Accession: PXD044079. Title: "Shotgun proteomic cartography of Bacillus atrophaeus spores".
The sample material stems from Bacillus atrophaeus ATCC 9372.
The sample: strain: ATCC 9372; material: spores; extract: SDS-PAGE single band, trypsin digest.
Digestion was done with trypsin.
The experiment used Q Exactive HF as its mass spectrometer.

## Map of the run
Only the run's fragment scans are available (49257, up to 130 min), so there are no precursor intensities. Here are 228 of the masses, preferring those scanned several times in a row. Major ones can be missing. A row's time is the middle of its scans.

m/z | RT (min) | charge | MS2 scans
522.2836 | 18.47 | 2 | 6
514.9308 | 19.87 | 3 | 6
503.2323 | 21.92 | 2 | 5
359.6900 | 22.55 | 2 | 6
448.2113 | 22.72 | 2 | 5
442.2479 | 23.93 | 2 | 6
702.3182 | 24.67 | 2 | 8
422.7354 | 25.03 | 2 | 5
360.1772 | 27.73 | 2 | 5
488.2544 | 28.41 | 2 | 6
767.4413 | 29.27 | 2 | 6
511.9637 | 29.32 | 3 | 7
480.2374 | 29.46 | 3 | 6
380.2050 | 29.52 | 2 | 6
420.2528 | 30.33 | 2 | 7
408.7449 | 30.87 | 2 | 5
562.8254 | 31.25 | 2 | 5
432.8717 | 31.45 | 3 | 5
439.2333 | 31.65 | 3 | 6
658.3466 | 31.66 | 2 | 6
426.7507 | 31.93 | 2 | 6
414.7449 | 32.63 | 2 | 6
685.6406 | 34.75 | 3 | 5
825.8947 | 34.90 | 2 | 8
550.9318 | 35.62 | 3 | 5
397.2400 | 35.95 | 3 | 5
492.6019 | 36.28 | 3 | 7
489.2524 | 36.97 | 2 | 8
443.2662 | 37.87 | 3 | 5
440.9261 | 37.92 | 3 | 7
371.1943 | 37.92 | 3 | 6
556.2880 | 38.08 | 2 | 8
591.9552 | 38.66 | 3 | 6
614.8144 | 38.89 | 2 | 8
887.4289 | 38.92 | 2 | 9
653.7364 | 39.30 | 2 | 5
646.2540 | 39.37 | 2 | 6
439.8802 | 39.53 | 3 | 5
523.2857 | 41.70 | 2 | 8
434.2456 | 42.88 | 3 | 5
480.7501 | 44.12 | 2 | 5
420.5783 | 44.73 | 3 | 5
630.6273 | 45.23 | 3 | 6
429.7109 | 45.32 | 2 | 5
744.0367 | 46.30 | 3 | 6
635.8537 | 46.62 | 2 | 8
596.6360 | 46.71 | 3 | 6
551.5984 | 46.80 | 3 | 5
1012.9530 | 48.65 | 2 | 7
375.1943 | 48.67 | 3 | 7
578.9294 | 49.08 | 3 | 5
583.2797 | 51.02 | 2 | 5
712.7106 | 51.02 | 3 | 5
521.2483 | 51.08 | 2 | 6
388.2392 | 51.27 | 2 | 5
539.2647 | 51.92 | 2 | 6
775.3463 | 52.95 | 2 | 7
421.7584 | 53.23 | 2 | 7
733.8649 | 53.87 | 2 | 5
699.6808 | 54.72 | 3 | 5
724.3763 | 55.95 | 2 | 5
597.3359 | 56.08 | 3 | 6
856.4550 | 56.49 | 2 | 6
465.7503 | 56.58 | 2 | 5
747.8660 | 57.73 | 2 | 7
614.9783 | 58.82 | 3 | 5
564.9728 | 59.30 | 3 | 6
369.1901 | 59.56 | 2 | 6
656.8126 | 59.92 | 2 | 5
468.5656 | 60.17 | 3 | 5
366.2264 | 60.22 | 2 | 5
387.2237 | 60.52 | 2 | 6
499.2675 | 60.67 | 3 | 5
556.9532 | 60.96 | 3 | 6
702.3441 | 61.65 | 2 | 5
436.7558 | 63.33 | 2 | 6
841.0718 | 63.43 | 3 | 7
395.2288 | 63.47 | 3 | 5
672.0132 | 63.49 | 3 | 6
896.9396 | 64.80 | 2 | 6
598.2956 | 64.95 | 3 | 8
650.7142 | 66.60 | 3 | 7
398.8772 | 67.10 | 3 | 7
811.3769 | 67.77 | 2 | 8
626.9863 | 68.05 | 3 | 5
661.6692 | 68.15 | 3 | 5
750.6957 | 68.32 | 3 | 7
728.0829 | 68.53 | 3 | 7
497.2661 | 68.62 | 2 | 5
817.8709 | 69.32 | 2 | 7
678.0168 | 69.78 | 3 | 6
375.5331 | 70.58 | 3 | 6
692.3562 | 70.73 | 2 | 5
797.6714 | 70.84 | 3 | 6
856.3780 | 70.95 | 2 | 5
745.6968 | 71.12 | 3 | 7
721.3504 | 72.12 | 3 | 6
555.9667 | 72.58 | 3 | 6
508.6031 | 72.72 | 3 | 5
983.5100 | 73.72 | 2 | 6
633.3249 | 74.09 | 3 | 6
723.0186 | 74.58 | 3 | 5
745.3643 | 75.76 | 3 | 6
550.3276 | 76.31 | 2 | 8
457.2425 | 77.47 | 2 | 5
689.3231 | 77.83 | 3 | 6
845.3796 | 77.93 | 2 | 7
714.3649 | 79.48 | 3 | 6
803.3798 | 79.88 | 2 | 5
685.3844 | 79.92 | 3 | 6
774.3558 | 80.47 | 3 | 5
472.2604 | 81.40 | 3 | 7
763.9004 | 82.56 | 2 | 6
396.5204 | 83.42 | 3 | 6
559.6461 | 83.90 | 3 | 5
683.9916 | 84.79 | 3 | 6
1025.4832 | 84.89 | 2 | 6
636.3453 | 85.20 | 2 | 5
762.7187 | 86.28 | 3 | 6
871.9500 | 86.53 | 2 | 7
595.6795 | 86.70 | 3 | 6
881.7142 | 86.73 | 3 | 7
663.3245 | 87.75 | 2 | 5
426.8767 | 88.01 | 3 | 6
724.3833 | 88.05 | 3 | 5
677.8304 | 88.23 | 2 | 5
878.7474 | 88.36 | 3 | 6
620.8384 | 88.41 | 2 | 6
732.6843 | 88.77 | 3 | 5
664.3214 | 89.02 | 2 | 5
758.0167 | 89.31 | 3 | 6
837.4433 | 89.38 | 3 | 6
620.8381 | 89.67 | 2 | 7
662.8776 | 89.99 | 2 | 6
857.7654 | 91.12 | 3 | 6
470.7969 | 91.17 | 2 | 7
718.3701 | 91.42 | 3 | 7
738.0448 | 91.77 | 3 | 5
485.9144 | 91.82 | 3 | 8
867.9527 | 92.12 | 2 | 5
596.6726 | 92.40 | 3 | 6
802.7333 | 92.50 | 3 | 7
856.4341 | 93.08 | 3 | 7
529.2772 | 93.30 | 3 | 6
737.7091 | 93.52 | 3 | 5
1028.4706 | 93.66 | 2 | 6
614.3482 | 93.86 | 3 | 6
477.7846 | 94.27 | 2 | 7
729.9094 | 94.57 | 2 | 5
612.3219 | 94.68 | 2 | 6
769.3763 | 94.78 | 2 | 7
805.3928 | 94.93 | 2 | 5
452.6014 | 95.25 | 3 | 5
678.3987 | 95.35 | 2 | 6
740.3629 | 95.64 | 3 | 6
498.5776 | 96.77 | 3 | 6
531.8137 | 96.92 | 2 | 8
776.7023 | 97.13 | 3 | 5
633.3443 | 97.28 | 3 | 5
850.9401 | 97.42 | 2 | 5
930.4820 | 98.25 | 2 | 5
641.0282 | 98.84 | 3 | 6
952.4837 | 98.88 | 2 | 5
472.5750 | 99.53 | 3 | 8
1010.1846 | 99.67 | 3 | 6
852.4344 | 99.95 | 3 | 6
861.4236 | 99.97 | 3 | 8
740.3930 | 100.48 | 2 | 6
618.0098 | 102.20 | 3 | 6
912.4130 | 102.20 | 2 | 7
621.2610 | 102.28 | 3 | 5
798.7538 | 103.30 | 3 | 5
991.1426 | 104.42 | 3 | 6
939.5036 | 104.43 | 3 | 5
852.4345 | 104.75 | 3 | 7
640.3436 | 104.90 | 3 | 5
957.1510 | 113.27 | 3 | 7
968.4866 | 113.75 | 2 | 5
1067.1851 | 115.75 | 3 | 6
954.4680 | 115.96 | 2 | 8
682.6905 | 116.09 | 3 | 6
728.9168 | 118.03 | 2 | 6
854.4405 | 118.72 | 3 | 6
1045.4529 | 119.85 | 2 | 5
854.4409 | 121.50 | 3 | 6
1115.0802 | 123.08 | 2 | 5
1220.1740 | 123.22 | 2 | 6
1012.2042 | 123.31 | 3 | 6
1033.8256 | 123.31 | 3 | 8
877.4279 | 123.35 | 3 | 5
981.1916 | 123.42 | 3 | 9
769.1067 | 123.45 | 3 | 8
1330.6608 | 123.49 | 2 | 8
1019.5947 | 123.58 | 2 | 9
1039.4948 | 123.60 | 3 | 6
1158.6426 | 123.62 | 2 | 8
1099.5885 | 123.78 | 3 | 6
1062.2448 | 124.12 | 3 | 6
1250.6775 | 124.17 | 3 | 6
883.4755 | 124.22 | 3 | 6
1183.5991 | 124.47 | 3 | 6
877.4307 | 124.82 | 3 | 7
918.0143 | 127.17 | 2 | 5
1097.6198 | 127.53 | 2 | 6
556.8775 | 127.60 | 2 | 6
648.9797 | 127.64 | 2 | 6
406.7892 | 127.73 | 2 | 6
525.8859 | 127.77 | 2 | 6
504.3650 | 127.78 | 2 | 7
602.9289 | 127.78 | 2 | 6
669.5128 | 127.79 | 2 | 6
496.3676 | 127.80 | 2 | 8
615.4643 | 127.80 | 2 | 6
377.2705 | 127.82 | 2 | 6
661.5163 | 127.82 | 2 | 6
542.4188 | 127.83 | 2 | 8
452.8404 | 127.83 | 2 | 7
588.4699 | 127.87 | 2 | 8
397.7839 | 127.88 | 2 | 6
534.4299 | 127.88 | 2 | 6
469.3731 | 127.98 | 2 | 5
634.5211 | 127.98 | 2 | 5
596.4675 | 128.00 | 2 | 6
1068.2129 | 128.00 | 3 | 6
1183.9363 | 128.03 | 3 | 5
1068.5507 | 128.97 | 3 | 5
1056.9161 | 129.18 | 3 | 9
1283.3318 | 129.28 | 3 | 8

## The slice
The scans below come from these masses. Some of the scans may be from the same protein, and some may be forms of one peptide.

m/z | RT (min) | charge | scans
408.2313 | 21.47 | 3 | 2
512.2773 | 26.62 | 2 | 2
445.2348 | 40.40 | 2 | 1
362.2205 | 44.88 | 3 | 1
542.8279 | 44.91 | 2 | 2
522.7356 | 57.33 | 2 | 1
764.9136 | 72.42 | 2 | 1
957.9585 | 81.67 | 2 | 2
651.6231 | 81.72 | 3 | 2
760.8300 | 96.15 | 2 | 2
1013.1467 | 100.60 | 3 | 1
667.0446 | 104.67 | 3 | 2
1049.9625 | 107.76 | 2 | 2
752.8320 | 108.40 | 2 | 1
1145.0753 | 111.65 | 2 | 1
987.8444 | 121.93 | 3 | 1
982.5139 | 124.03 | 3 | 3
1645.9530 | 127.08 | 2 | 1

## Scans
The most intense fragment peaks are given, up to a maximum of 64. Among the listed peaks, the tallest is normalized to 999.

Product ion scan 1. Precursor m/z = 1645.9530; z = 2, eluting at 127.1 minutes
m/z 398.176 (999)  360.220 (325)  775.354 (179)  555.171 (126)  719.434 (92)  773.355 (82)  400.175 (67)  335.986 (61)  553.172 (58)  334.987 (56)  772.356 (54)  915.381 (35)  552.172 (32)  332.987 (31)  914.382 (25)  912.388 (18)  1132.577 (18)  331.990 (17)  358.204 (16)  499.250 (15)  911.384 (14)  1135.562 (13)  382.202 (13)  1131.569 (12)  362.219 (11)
Ranking: unknown

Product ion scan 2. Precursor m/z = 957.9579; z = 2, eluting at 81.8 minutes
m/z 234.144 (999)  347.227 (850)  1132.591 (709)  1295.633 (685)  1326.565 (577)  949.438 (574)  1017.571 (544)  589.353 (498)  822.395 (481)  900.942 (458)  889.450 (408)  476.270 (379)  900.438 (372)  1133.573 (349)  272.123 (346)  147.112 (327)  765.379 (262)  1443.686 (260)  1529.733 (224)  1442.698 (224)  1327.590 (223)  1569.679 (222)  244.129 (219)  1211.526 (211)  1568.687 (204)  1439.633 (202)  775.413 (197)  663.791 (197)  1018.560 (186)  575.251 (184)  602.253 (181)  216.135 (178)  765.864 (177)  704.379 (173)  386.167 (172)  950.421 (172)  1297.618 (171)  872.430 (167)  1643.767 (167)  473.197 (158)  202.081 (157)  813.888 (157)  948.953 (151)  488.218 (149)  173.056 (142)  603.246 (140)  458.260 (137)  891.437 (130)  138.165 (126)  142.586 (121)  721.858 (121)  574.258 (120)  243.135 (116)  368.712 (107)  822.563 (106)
Ranking:
  DGVNSFYDKNADLELSK [very high, 99%]
Protein: Glutamine synthetase (BATR1942_06540, A0ABM5LWZ5)
Matched peaks: 147.112: y1; 173.056: b2; 202.081: int NS; 216.135: y2-H2O; 234.144: y2; 243.135: int LE; 244.129: a3; 272.123: b3; 347.227: y3; 386.167: b4; 458.260: y4-H2O; 473.197: b5; 476.270: y4; 589.353: y5; 602.253: b6-H2O; 603.246: b6-NH3; 663.791: b12^2; 704.379: y6; 721.858: y12^2; 765.379: y13^2; 775.413: y7; 813.888: y14-NH3^2; 822.395: y14^2; 872.430: y8-NH3; 889.450: y8; 891.437: y16-H2O^2; 900.438: y16^2; 900.942: y16^2 isotope; 948.953: parent-H2O^2; 949.438: parent-NH3^2; 1017.571: y9; 1132.591: y10; 1211.526: b11; 1295.633: y11; 1326.565: b12; 1439.633: b13; 1442.698: y12; 1529.733: y13; 1568.687: b14; 1569.679: b14 isotope; 1643.767: y14

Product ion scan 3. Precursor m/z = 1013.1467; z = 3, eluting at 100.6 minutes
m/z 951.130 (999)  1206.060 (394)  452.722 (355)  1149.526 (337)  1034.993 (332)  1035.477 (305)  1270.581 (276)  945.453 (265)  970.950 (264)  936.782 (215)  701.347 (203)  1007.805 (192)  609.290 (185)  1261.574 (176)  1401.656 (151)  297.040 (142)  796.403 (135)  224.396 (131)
Ranking:
  GEPTLELNDKGGYFDLAPTDLGENC[Carbamidomethyl]RR [high, 90%]
Protein: Glutamine synthetase (BATR1942_06540, A0ABM5LWZ5)
Matched peaks: 452.722: y7^2; 609.290: y10^2; 701.347: y12^2; 951.130: y25^3; 970.950: y17^2; 1034.993: y18^2; 1149.526: y20^2; 1206.060: y21^2; 1261.574: y22-H2O^2; 1270.581: y22^2

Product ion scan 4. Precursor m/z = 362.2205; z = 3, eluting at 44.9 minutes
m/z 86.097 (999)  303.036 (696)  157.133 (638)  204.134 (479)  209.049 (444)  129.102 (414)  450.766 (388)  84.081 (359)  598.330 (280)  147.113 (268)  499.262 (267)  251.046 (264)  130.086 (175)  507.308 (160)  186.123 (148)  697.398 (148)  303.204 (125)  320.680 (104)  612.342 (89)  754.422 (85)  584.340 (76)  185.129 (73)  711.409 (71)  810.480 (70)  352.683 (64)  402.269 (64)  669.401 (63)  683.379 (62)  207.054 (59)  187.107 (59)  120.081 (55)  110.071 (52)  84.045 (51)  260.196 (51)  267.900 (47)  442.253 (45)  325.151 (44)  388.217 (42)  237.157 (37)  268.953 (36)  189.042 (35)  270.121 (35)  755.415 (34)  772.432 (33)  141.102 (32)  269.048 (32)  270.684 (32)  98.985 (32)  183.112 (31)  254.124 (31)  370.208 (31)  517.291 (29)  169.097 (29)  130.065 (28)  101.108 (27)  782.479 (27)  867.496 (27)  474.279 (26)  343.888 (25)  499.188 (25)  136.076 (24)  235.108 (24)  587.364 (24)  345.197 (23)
Ranking:
  ALNRLDVVGK [very high, 99%]
Protein: ATP synthase epsilon chain (atpC, A0ABM5M298)
Matched peaks: 84.081: imm. K-NH3; 86.097: imm. L/I; 101.108: imm. K; 129.102: y1-H2O; 130.086: y1-NH3; 147.113: y1; 157.133: a2; 185.129: b2; 186.123: y2-H2O; 187.107: y2-NH3; 204.134: y2; 303.204: y3; 402.269: y4; 442.253: y8-NH3^2; 450.766: y8^2; 499.262: int NRLD; 507.308: y9^2; 517.291: y5; 683.379: b6

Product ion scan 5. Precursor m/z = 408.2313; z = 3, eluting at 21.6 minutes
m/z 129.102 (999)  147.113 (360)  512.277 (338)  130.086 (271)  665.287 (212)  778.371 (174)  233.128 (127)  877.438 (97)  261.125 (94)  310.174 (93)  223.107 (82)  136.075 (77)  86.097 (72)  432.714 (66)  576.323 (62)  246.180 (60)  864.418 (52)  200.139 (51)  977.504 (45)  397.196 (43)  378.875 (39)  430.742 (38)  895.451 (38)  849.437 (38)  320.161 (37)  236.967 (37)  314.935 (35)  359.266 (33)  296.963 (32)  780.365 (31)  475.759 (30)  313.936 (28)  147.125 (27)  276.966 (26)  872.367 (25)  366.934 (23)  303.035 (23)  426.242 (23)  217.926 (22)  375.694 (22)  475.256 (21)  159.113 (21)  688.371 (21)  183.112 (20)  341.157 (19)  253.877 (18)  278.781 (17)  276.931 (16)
Ranking:
  AKYTREDIVK [very high, 99%]
Protein: Glutamine synthetase (BATR1942_06540, A0ABM5LWZ5)
Matched peaks: 86.097: imm. L/I; 129.102: y1-H2O; 130.086: y1-NH3; 136.075: imm. Y; 147.113: y1; 183.112: b2-NH3; 200.139: b2; 246.180: y2; 359.266: y3; 430.742: y7^2; 432.714: b7^2; 512.277: y8^2; 576.323: y9^2; 864.418: b7; 977.504: b8

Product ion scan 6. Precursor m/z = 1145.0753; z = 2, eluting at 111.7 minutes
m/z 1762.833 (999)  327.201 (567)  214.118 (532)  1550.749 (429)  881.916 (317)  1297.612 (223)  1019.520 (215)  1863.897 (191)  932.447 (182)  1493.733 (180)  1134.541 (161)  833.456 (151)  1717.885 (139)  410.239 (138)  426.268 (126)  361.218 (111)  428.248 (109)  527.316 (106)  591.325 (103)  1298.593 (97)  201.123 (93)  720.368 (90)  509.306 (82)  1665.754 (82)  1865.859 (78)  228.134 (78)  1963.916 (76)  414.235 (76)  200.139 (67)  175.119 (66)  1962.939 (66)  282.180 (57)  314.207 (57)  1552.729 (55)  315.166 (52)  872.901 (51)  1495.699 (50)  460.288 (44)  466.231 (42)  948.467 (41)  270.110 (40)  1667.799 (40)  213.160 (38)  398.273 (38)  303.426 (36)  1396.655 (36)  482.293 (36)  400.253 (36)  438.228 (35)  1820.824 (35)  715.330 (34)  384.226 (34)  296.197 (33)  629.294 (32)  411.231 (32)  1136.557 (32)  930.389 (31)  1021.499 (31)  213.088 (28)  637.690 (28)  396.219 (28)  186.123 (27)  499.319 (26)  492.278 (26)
Ranking:
  VNIVTPDGPVYDADIEMVSVR [very high, 99%]
Protein: ATP synthase epsilon chain (atpC, A0ABM5M298)
Matched peaks: 175.119: y1; 186.123: a2; 200.139: int NI-CO; 201.123: int VT; 213.088: int PD; 213.160: int IV; 214.118: b2; 228.134: int NI; 296.197: int IVT-H2O; 314.207: int IVT; 327.201: b3; 361.218: y3; 398.273: a4; 426.268: b4; 428.248: int NIVT; 460.288: y4; 466.231: int PDGPV; 499.319: a5; 509.306: b5-H2O; 527.316: b5; 591.325: y5; 629.294: int PDGPVY; 720.368: y6; 833.456: y7; 872.901: y16-H2O^2; 881.916: y16^2; 932.447: y17^2; 948.467: y8; 1019.520: y9; 1134.541: y10; 1136.557: parent-NH3^2; 1297.612: y11; 1396.655: y12; 1493.733: y13; 1550.749: y14; 1552.729: b15-NH3; 1665.754: y15; 1762.833: y16; 1863.897: y17; 1962.939: y18

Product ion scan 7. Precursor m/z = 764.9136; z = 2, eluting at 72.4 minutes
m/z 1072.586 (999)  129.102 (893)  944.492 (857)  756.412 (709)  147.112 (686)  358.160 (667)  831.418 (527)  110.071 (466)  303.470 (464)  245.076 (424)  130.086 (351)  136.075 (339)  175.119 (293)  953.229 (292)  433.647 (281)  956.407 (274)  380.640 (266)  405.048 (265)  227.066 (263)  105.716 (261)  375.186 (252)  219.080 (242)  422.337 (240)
Ranking:
  EDIVKLVNEENVK [very high, 99%]
Protein: Glutamine synthetase (BATR1942_06540, A0ABM5LWZ5)
Matched peaks: 129.102: y1-H2O; 130.086: y1-NH3; 147.112: y1; 227.066: b2-H2O; 245.076: b2; 358.160: b3; 831.418: y7

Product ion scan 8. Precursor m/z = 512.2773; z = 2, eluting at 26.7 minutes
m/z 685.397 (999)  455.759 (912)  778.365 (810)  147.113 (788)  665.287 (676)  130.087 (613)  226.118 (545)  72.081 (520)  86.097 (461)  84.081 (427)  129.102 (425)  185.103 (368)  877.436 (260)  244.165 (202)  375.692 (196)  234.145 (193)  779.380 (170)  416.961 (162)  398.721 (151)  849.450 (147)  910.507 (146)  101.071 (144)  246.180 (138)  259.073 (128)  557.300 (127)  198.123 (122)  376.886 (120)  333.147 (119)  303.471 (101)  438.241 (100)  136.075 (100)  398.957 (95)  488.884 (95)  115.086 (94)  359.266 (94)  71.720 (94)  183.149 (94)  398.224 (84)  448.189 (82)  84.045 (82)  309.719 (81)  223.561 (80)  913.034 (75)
Relative to scan 5, this peptide measures about 199.13 Da lighter. The peaks in common include scan 5's y1, y2 and y3. Shifted by that mass, divided by the ion's charge: scan 5's b7 to 665.287 (b5 here), b7^2 to 333.147 (b5^2 here), b8 to 778.365 (b6 here).
Ranking:
  YTREDIVK [high, 85%]
Protein: Glutamine synthetase (BATR1942_06540, A0ABM5LWZ5)
Matched peaks: 72.081: imm. V; 84.045: imm. E-H2O; 84.081: imm. K-NH3; 86.097: imm. L/I; 129.102: y1-H2O; 130.087: y1-NH3; 136.075: imm. Y; 147.113: y1; 246.180: y2; 333.147: b5^2; 359.266: y3; 665.287: b5; 778.365: b6; 877.436: b7

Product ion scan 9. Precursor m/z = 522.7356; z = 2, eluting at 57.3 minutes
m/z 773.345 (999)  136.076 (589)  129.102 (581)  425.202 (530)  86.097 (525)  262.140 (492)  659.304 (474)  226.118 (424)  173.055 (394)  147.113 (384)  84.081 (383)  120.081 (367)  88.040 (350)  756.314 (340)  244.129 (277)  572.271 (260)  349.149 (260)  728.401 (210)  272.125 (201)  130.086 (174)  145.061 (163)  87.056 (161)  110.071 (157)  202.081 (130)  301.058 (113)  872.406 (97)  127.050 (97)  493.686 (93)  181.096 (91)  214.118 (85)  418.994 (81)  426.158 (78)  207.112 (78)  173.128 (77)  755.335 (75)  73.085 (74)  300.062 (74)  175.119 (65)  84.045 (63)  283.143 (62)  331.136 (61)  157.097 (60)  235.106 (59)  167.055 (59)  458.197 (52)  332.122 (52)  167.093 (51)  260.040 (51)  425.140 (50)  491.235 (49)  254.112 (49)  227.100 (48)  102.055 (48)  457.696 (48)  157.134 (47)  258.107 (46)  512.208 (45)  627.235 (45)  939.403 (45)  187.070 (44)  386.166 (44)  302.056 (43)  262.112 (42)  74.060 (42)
Compared with scan 2, this peptide measures about 870.44 Da lighter. Shared peaks include scan 2's b2, b3, b4 and y1. Moved by the same mass: that scan's y10 to 262.140 (y2 here), y13 to 659.304 (y5 here).
Ranking:
  DGVNSFYDK [very high, 99%]
Protein: Glutamine synthetase (BATR1942_06540, A0ABM5LWZ5)
Matched peaks: 84.081: imm. K-NH3; 87.056: imm. N; 88.040: a1; 120.081: imm. F; 129.102: y1-H2O; 130.086: y1-NH3; 136.076: imm. Y; 145.061: a2; 147.113: y1; 157.097: int GV; 173.055: b2; 202.081: int NS; 207.112: int SF-CO; 214.118: int VN; 235.106: int SF; 244.129: a3; 254.112: b3-H2O; 262.140: y2; 272.125: b3; 349.149: int NSF; 386.166: b4; 425.202: y3; 572.271: y4; 659.304: y5; 755.335: y6-H2O; 756.314: y6-NH3; 773.345: y6; 872.406: y7

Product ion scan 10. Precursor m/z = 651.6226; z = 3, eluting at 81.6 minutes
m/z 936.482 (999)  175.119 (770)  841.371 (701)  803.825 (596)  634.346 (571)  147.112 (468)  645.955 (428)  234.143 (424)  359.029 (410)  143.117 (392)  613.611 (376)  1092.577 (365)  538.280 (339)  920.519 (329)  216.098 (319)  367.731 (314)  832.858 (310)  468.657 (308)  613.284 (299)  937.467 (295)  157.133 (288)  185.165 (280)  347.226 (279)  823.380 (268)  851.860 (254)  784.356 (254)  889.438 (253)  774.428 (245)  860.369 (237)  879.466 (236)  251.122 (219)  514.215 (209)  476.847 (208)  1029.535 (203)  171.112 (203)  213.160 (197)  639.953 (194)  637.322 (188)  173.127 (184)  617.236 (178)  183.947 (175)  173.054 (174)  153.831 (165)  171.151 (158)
Ranking:
  DGVNSFYDKNADLELSK with a calcium ion in place of two protons (+37.947 Da) (unlocalised) [low, 40%]
Protein: Glutamine synthetase (BATR1942_06540, A0ABM5LWZ5), if the peptide is right
Matched peaks: 147.112: y1; 173.054: b2; 234.143: y2; 347.226: y3; 514.215: y4; 645.955: parent-NH3^3; 784.356: y13^2; 803.825: b14^2; 832.858: y14-NH3^2; 841.371: y14^2; 851.860: b15-NH3^2; 860.369: b15^2

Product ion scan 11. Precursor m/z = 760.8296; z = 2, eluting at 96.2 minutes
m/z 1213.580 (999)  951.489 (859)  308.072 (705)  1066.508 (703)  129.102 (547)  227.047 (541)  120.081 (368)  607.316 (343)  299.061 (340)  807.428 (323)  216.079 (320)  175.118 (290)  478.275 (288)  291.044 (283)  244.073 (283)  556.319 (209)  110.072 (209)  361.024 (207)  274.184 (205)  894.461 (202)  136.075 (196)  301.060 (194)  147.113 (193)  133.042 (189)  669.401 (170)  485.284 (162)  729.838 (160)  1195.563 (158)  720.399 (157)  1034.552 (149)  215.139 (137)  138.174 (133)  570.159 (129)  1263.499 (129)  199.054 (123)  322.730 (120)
Ranking:
  C[Carbamidomethyl]M[Oxidation]FDGSSIEGFVR [very high, 99%]
Protein: Glutamine synthetase (BATR1942_06540, A0ABM5LWZ5)
Matched peaks: 120.081: imm. F; 133.042: a1; 175.118: y1; 244.073: b2-CH4SO; 274.184: y2; 308.072: b2; 478.275: y4; 570.159: b4; 607.316: y5; 720.399: y6; 807.428: y7; 894.461: y8; 951.489: y9; 1066.508: y10; 1195.563: y11-H2O; 1213.580: y11

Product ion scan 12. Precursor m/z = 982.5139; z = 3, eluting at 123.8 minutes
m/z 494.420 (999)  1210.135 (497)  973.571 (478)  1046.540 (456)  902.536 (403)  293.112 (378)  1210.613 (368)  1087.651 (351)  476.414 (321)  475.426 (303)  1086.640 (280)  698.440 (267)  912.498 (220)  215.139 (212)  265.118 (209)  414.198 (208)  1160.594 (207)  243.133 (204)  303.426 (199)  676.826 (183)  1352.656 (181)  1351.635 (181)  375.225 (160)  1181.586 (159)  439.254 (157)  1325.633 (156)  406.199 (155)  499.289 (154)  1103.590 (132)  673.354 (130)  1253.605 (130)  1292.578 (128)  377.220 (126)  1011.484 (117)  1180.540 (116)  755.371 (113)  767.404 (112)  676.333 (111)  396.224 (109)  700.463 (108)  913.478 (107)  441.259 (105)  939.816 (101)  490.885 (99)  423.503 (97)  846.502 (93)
Ranking:
  LENGIVDLPATLAEALDEFKSNEVMVK [high, 90%]
Protein: Glutamine synthetase (BATR1942_06540, A0ABM5LWZ5)
Matched peaks: 215.139: a2; 243.133: b2; 377.220: y3; 414.198: b4; 755.371: y13^2; 1046.540: y19^2; 1160.594: y21^2; 1210.135: y22^2; 1210.613: y10; 1325.633: y11
Probably co-isolated: EYIPAVQAGLEDALDNGVIAGFPLIDIK/3 at m/z 981.19, with 293.112: b2; 375.225: y3; 406.199: b3; 673.354: b6; 698.440: y6; 902.536: y8; 973.571: y9

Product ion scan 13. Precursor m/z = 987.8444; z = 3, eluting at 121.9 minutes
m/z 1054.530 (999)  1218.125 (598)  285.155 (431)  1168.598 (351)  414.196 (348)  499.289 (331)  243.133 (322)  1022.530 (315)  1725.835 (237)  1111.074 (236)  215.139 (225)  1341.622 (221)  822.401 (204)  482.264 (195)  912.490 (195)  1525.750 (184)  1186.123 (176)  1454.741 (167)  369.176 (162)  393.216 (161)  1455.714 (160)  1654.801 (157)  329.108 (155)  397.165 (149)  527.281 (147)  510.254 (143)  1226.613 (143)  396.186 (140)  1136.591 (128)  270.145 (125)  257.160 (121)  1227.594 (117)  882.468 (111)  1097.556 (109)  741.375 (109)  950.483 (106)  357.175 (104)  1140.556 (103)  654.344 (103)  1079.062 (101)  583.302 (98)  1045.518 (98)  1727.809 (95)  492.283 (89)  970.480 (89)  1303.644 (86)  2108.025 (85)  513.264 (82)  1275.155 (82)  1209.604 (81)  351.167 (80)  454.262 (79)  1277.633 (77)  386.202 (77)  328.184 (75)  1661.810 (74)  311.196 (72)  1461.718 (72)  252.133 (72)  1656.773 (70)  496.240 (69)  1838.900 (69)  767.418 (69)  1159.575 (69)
Relative to scan 12, the neutral mass is about 15.99 Da heavier. The peaks in common include that scan's b2 and b4. Shifted by that mass, divided by the ion's charge: that scan's y3 to 393.216, y10 to 1226.613, y11 to 1341.622, y19^2 to 1054.530, y21^2 to 1168.598.
Ranking:
  LENGIVDLPATLAEALDEFKSNEVM[Oxidation]VK [very high, 99%]
Protein: Glutamine synthetase (BATR1942_06540, A0ABM5LWZ5)
Matched peaks: 215.139: a2; 243.133: b2; 252.133: int PAT-H2O; 270.145: int PAT; 285.155: int NGI; 328.184: int IVD; 357.175: b3; 386.202: a4; 393.216: y3; 396.186: b4-H2O; 397.165: b4-NH3; 414.196: b4; 454.262: int PATLA; 492.283: y4; 499.289: a5; 510.254: b5-NH3; 527.281: b5; 741.375: b7; 822.401: y7; 950.483: y8; 970.480: y17^2; 1022.530: y19-CH4SO^2; 1045.518: y19-H2O^2; 1054.530: y19^2; 1097.556: y9; 1111.074: y20^2; 1136.591: y21-CH4SO^2; 1159.575: y21-H2O^2; 1168.598: y21^2; 1186.123: y22-CH4SO^2; 1218.125: y22^2; 1226.613: y10; 1277.633: y11-CH4SO; 1341.622: y11; 1525.750: y13; 1654.801: y14; 1725.835: y15; 1838.900: y16; 2108.025: y19

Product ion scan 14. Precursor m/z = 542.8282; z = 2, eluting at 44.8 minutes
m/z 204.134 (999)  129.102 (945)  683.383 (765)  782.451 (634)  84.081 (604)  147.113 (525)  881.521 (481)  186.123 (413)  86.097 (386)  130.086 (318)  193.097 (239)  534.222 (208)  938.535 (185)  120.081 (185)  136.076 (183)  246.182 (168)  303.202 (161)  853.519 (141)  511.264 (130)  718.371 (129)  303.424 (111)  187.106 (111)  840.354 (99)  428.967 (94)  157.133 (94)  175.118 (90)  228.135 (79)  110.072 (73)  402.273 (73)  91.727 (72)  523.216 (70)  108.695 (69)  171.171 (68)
The same neutral mass as scan 4, at another charge and at about the same time. The peaks in common include that scan's b6, y1, y2, y3 and y4.
Ranking:
  ALNRLDVVGK [high, 90%]
Protein: ATP synthase epsilon chain (atpC, A0ABM5M298)
Matched peaks: 84.081: imm. K-NH3; 86.097: imm. L/I; 129.102: y1-H2O; 130.086: y1-NH3; 147.113: y1; 157.133: a2; 186.123: y2-H2O; 187.106: y2-NH3; 204.134: y2; 228.135: int LN; 303.202: y3; 402.273: y4; 683.383: b6; 782.451: b7; 853.519: a8; 881.521: b8; 938.535: b9

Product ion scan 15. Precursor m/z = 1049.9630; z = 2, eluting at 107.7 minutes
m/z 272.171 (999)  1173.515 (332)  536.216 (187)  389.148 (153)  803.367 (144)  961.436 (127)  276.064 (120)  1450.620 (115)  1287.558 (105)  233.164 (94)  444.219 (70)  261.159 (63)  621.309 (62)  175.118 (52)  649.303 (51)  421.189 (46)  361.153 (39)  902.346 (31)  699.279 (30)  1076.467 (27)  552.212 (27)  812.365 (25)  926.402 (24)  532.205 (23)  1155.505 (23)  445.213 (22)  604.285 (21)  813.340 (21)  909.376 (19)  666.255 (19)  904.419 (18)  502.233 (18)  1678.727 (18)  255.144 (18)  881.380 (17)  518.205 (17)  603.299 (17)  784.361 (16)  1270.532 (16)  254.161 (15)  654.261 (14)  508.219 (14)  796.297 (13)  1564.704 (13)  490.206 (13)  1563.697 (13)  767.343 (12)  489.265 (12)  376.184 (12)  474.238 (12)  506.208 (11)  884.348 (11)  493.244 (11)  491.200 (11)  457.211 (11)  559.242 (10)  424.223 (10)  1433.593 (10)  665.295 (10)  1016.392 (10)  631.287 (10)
Ranking:
  FIC[Carbamidomethyl]DIYNPDGTPFDGDPR [very high, 99%]
Protein: Glutamine synthetase (BATR1942_06540, A0ABM5LWZ5)
Matched peaks: 175.118: y1; 233.164: a2; 254.161: y2-H2O; 255.144: y2-NH3; 261.159: b2; 272.171: y2; 276.064: int C[Carbamidomethyl]D; 389.148: int IC[Carbamidomethyl]D; 421.189: b3; 444.219: y4; 502.233: int IC[Carbamidomethyl]DI; 508.219: a4; 518.205: b4-H2O; 532.205: int PFDGD; 536.216: b4; 552.212: int C[Carbamidomethyl]DIY; 559.242: y5; 621.309: a5; 631.287: b5-H2O; 649.303: b5; 803.367: y7; 812.365: b6; 904.419: y8; 909.376: b7-NH3; 926.402: b7; 961.436: y9; 1076.467: y10; 1155.505: y11-H2O; 1173.515: y11; 1270.532: y12-NH3; 1287.558: y12; 1433.593: y13-NH3; 1450.620: y13; 1563.697: y14; 1564.704: y14 isotope; 1678.727: y15

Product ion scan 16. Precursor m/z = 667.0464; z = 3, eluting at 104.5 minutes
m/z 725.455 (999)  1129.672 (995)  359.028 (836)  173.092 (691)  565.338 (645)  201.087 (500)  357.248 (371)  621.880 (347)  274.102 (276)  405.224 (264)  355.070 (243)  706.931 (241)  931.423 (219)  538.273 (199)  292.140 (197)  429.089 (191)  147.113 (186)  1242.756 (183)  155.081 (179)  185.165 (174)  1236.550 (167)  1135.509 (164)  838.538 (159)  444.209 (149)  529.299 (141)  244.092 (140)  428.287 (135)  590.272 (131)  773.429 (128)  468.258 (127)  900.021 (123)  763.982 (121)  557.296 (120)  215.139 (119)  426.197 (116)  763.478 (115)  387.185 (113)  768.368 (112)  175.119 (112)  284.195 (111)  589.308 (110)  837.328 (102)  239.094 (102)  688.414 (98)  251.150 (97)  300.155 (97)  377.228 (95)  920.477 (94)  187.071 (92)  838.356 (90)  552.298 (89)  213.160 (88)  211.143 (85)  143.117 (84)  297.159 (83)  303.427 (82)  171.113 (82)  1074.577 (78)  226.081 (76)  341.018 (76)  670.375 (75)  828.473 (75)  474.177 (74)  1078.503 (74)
Ranking:
  AESGELGILPGHIPTVAPLK [very high, 99%]
Protein: ATP synthase epsilon chain (atpC, A0ABM5M298)
Matched peaks: 143.117: int LG-CO; 147.113: y1; 155.081: int PG; 171.113: int LG; 173.092: a2; 187.071: int GE; 201.087: b2; 211.143: int LP; 251.150: int HI; 274.102: int ESG; 284.195: int LGI; 292.140: int PGH; 300.155: int GEL; 357.248: y3; 387.185: int SGEL; 405.224: int LPGH; 428.287: y4; 565.338: y11^2; 621.880: y12^2; 706.931: y14^2; 725.455: y7; 763.478: y15^2; 763.982: y15^2 isotope; 838.538: y8; 900.021: y18^2; 1129.672: y11; 1242.756: y12

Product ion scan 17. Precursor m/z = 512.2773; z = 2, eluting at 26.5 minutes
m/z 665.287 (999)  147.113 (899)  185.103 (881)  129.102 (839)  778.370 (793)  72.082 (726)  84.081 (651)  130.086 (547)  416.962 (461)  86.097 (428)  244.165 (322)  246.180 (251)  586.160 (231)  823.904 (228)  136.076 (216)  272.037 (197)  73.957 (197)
Same precursor as scan 8 and at about the same time. The peaks in common include that scan's b5, b6, y1 and y2.
Ranking:
  YTREDIVK [high, 90%]
Protein: Glutamine synthetase (BATR1942_06540, A0ABM5LWZ5)
Matched peaks: 72.082: imm. V; 84.081: imm. K-NH3; 86.097: imm. L/I; 129.102: y1-H2O; 130.086: y1-NH3; 136.076: imm. Y; 147.113: y1; 246.180: y2; 665.287: b5; 778.370: b6

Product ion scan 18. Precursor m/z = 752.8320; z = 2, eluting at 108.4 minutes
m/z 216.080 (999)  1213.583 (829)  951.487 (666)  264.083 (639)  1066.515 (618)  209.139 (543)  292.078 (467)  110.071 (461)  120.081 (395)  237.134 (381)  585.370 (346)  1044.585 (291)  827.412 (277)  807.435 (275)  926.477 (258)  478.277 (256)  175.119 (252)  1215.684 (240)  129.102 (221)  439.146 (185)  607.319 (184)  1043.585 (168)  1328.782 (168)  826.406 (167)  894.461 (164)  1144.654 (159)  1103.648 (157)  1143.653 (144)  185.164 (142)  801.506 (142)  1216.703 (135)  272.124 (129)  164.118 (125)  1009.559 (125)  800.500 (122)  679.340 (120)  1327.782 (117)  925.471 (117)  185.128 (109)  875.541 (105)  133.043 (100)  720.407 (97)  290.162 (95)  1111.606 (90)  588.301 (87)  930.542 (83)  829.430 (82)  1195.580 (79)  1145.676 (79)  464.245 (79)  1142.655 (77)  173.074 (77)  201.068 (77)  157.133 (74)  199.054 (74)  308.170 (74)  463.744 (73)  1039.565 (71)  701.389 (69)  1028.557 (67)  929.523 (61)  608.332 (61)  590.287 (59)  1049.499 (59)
Relative to scan 11, the neutral mass is about 16.00 Da lighter. Shared peaks include that scan's y4, y5, y6, y7, y8, y9, y10 and y11. Moved by the same mass: scan 11's b2 to 292.078.
Ranking:
  C[Carbamidomethyl]MFDGSSIEGFVR [very high, 99%]
Protein: Glutamine synthetase (BATR1942_06540, A0ABM5LWZ5)
Matched peaks: 120.081: imm. F; 133.043: a1; 175.119: y1; 264.083: a2; 292.078: b2; 439.146: b3; 478.277: y4; 590.287: y5-NH3; 607.319: y5; 720.407: y6; 807.435: y7; 894.461: y8; 951.487: y9; 1066.515: y10; 1195.580: y11-H2O; 1213.583: y11

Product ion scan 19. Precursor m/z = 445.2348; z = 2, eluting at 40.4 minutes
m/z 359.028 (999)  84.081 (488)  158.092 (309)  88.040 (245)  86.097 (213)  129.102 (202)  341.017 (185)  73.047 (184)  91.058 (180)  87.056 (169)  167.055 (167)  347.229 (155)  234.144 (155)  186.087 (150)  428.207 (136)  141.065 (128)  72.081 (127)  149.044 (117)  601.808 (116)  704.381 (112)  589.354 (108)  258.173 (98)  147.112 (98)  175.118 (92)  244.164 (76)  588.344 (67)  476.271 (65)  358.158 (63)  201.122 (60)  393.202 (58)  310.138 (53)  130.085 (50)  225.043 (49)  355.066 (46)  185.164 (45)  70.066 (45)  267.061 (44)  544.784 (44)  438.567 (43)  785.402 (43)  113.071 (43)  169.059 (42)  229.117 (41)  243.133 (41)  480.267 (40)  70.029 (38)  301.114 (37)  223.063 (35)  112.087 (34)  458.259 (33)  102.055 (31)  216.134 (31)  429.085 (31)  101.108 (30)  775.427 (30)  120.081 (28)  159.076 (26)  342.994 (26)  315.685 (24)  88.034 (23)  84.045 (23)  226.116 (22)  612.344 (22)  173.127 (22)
Against scan 2, this peptide measures about 1025.45 Da lighter. Recurring here: that scan's y1, y2, y3, y4, y5, y6 and y7. Shifted by that mass: that scan's b12 to 301.114 (b3 here).
Ranking:
  NADLELSK [very high, 99%]
Protein: Glutamine synthetase (BATR1942_06540, A0ABM5LWZ5)
Matched peaks: 84.045: imm. E-H2O; 84.081: imm. K-NH3; 86.097: imm. L/I; 87.056: a1; 88.040: imm. D; 101.108: imm. K; 102.055: imm. E; 129.102: y1-H2O; 130.085: y1-NH3; 147.112: y1; 158.092: a2; 169.059: b2-NH3; 186.087: b2; 216.134: y2-H2O; 234.144: y2; 301.114: b3; 347.229: y3; 358.158: int DLE; 458.259: y4-H2O; 476.271: y4; 589.354: y5; 704.381: y6; 775.427: y7

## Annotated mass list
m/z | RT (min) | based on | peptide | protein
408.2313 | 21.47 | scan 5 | AKYTREDIVK | Glutamine synthetase (A0ABM5LWZ5)
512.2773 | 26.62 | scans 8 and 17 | YTREDIVK | Glutamine synthetase (A0ABM5LWZ5)
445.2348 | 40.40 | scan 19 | NADLELSK | Glutamine synthetase (A0ABM5LWZ5)
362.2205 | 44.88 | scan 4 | ALNRLDVVGK | atpC
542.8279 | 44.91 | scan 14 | ALNRLDVVGK | atpC
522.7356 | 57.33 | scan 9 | DGVNSFYDK | Glutamine synthetase (A0ABM5LWZ5)
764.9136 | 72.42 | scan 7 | EDIVKLVNEENVK | Glutamine synthetase (A0ABM5LWZ5)
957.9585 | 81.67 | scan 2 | DGVNSFYDKNADLELSK | Glutamine synthetase (A0ABM5LWZ5)
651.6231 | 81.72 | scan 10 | DGVNSFYDKNADLELSK, carrying a calcium ion in place of two protons (+37.947 Da) at an undetermined site (only a guess) | Glutamine synthetase (A0ABM5LWZ5), if the peptide is right
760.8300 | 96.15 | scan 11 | C[Carbamidomethyl]M[Oxidation]FDGSSIEGFVR | Glutamine synthetase (A0ABM5LWZ5)
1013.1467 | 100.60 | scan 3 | GEPTLELNDKGGYFDLAPTDLGENC[Carbamidomethyl]RR | Glutamine synthetase (A0ABM5LWZ5)
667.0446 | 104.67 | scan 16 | AESGELGILPGHIPTVAPLK | atpC
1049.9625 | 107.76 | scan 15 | FIC[Carbamidomethyl]DIYNPDGTPFDGDPR | Glutamine synthetase (A0ABM5LWZ5)
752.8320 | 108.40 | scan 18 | C[Carbamidomethyl]MFDGSSIEGFVR | Glutamine synthetase (A0ABM5LWZ5)
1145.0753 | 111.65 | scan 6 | VNIVTPDGPVYDADIEMVSVR | atpC
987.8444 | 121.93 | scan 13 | LENGIVDLPATLAEALDEFKSNEVM[Oxidation]VK | Glutamine synthetase (A0ABM5LWZ5)
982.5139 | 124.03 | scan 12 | LENGIVDLPATLAEALDEFKSNEVMVK | Glutamine synthetase (A0ABM5LWZ5)
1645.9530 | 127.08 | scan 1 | unknown | -

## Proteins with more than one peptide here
- Scans 2, 3, 5, 7, 8, 9, 11, 12, 13, 15, 17, 18 and 19: 10 peptides of Glutamine synthetase (BATR1942_06540, A0ABM5LWZ5). These scans cover residues 2-19, 50-62, 92-109, 144-170, 253-269 and 381-407 of its 444 residues. Scan 10 may belong here too.
- Scans 4, 6, 14 and 16: 3 peptides of ATP synthase epsilon chain (atpC, A0ABM5M298). These scans cover residues 6-46 and 123-132 of its 132 residues.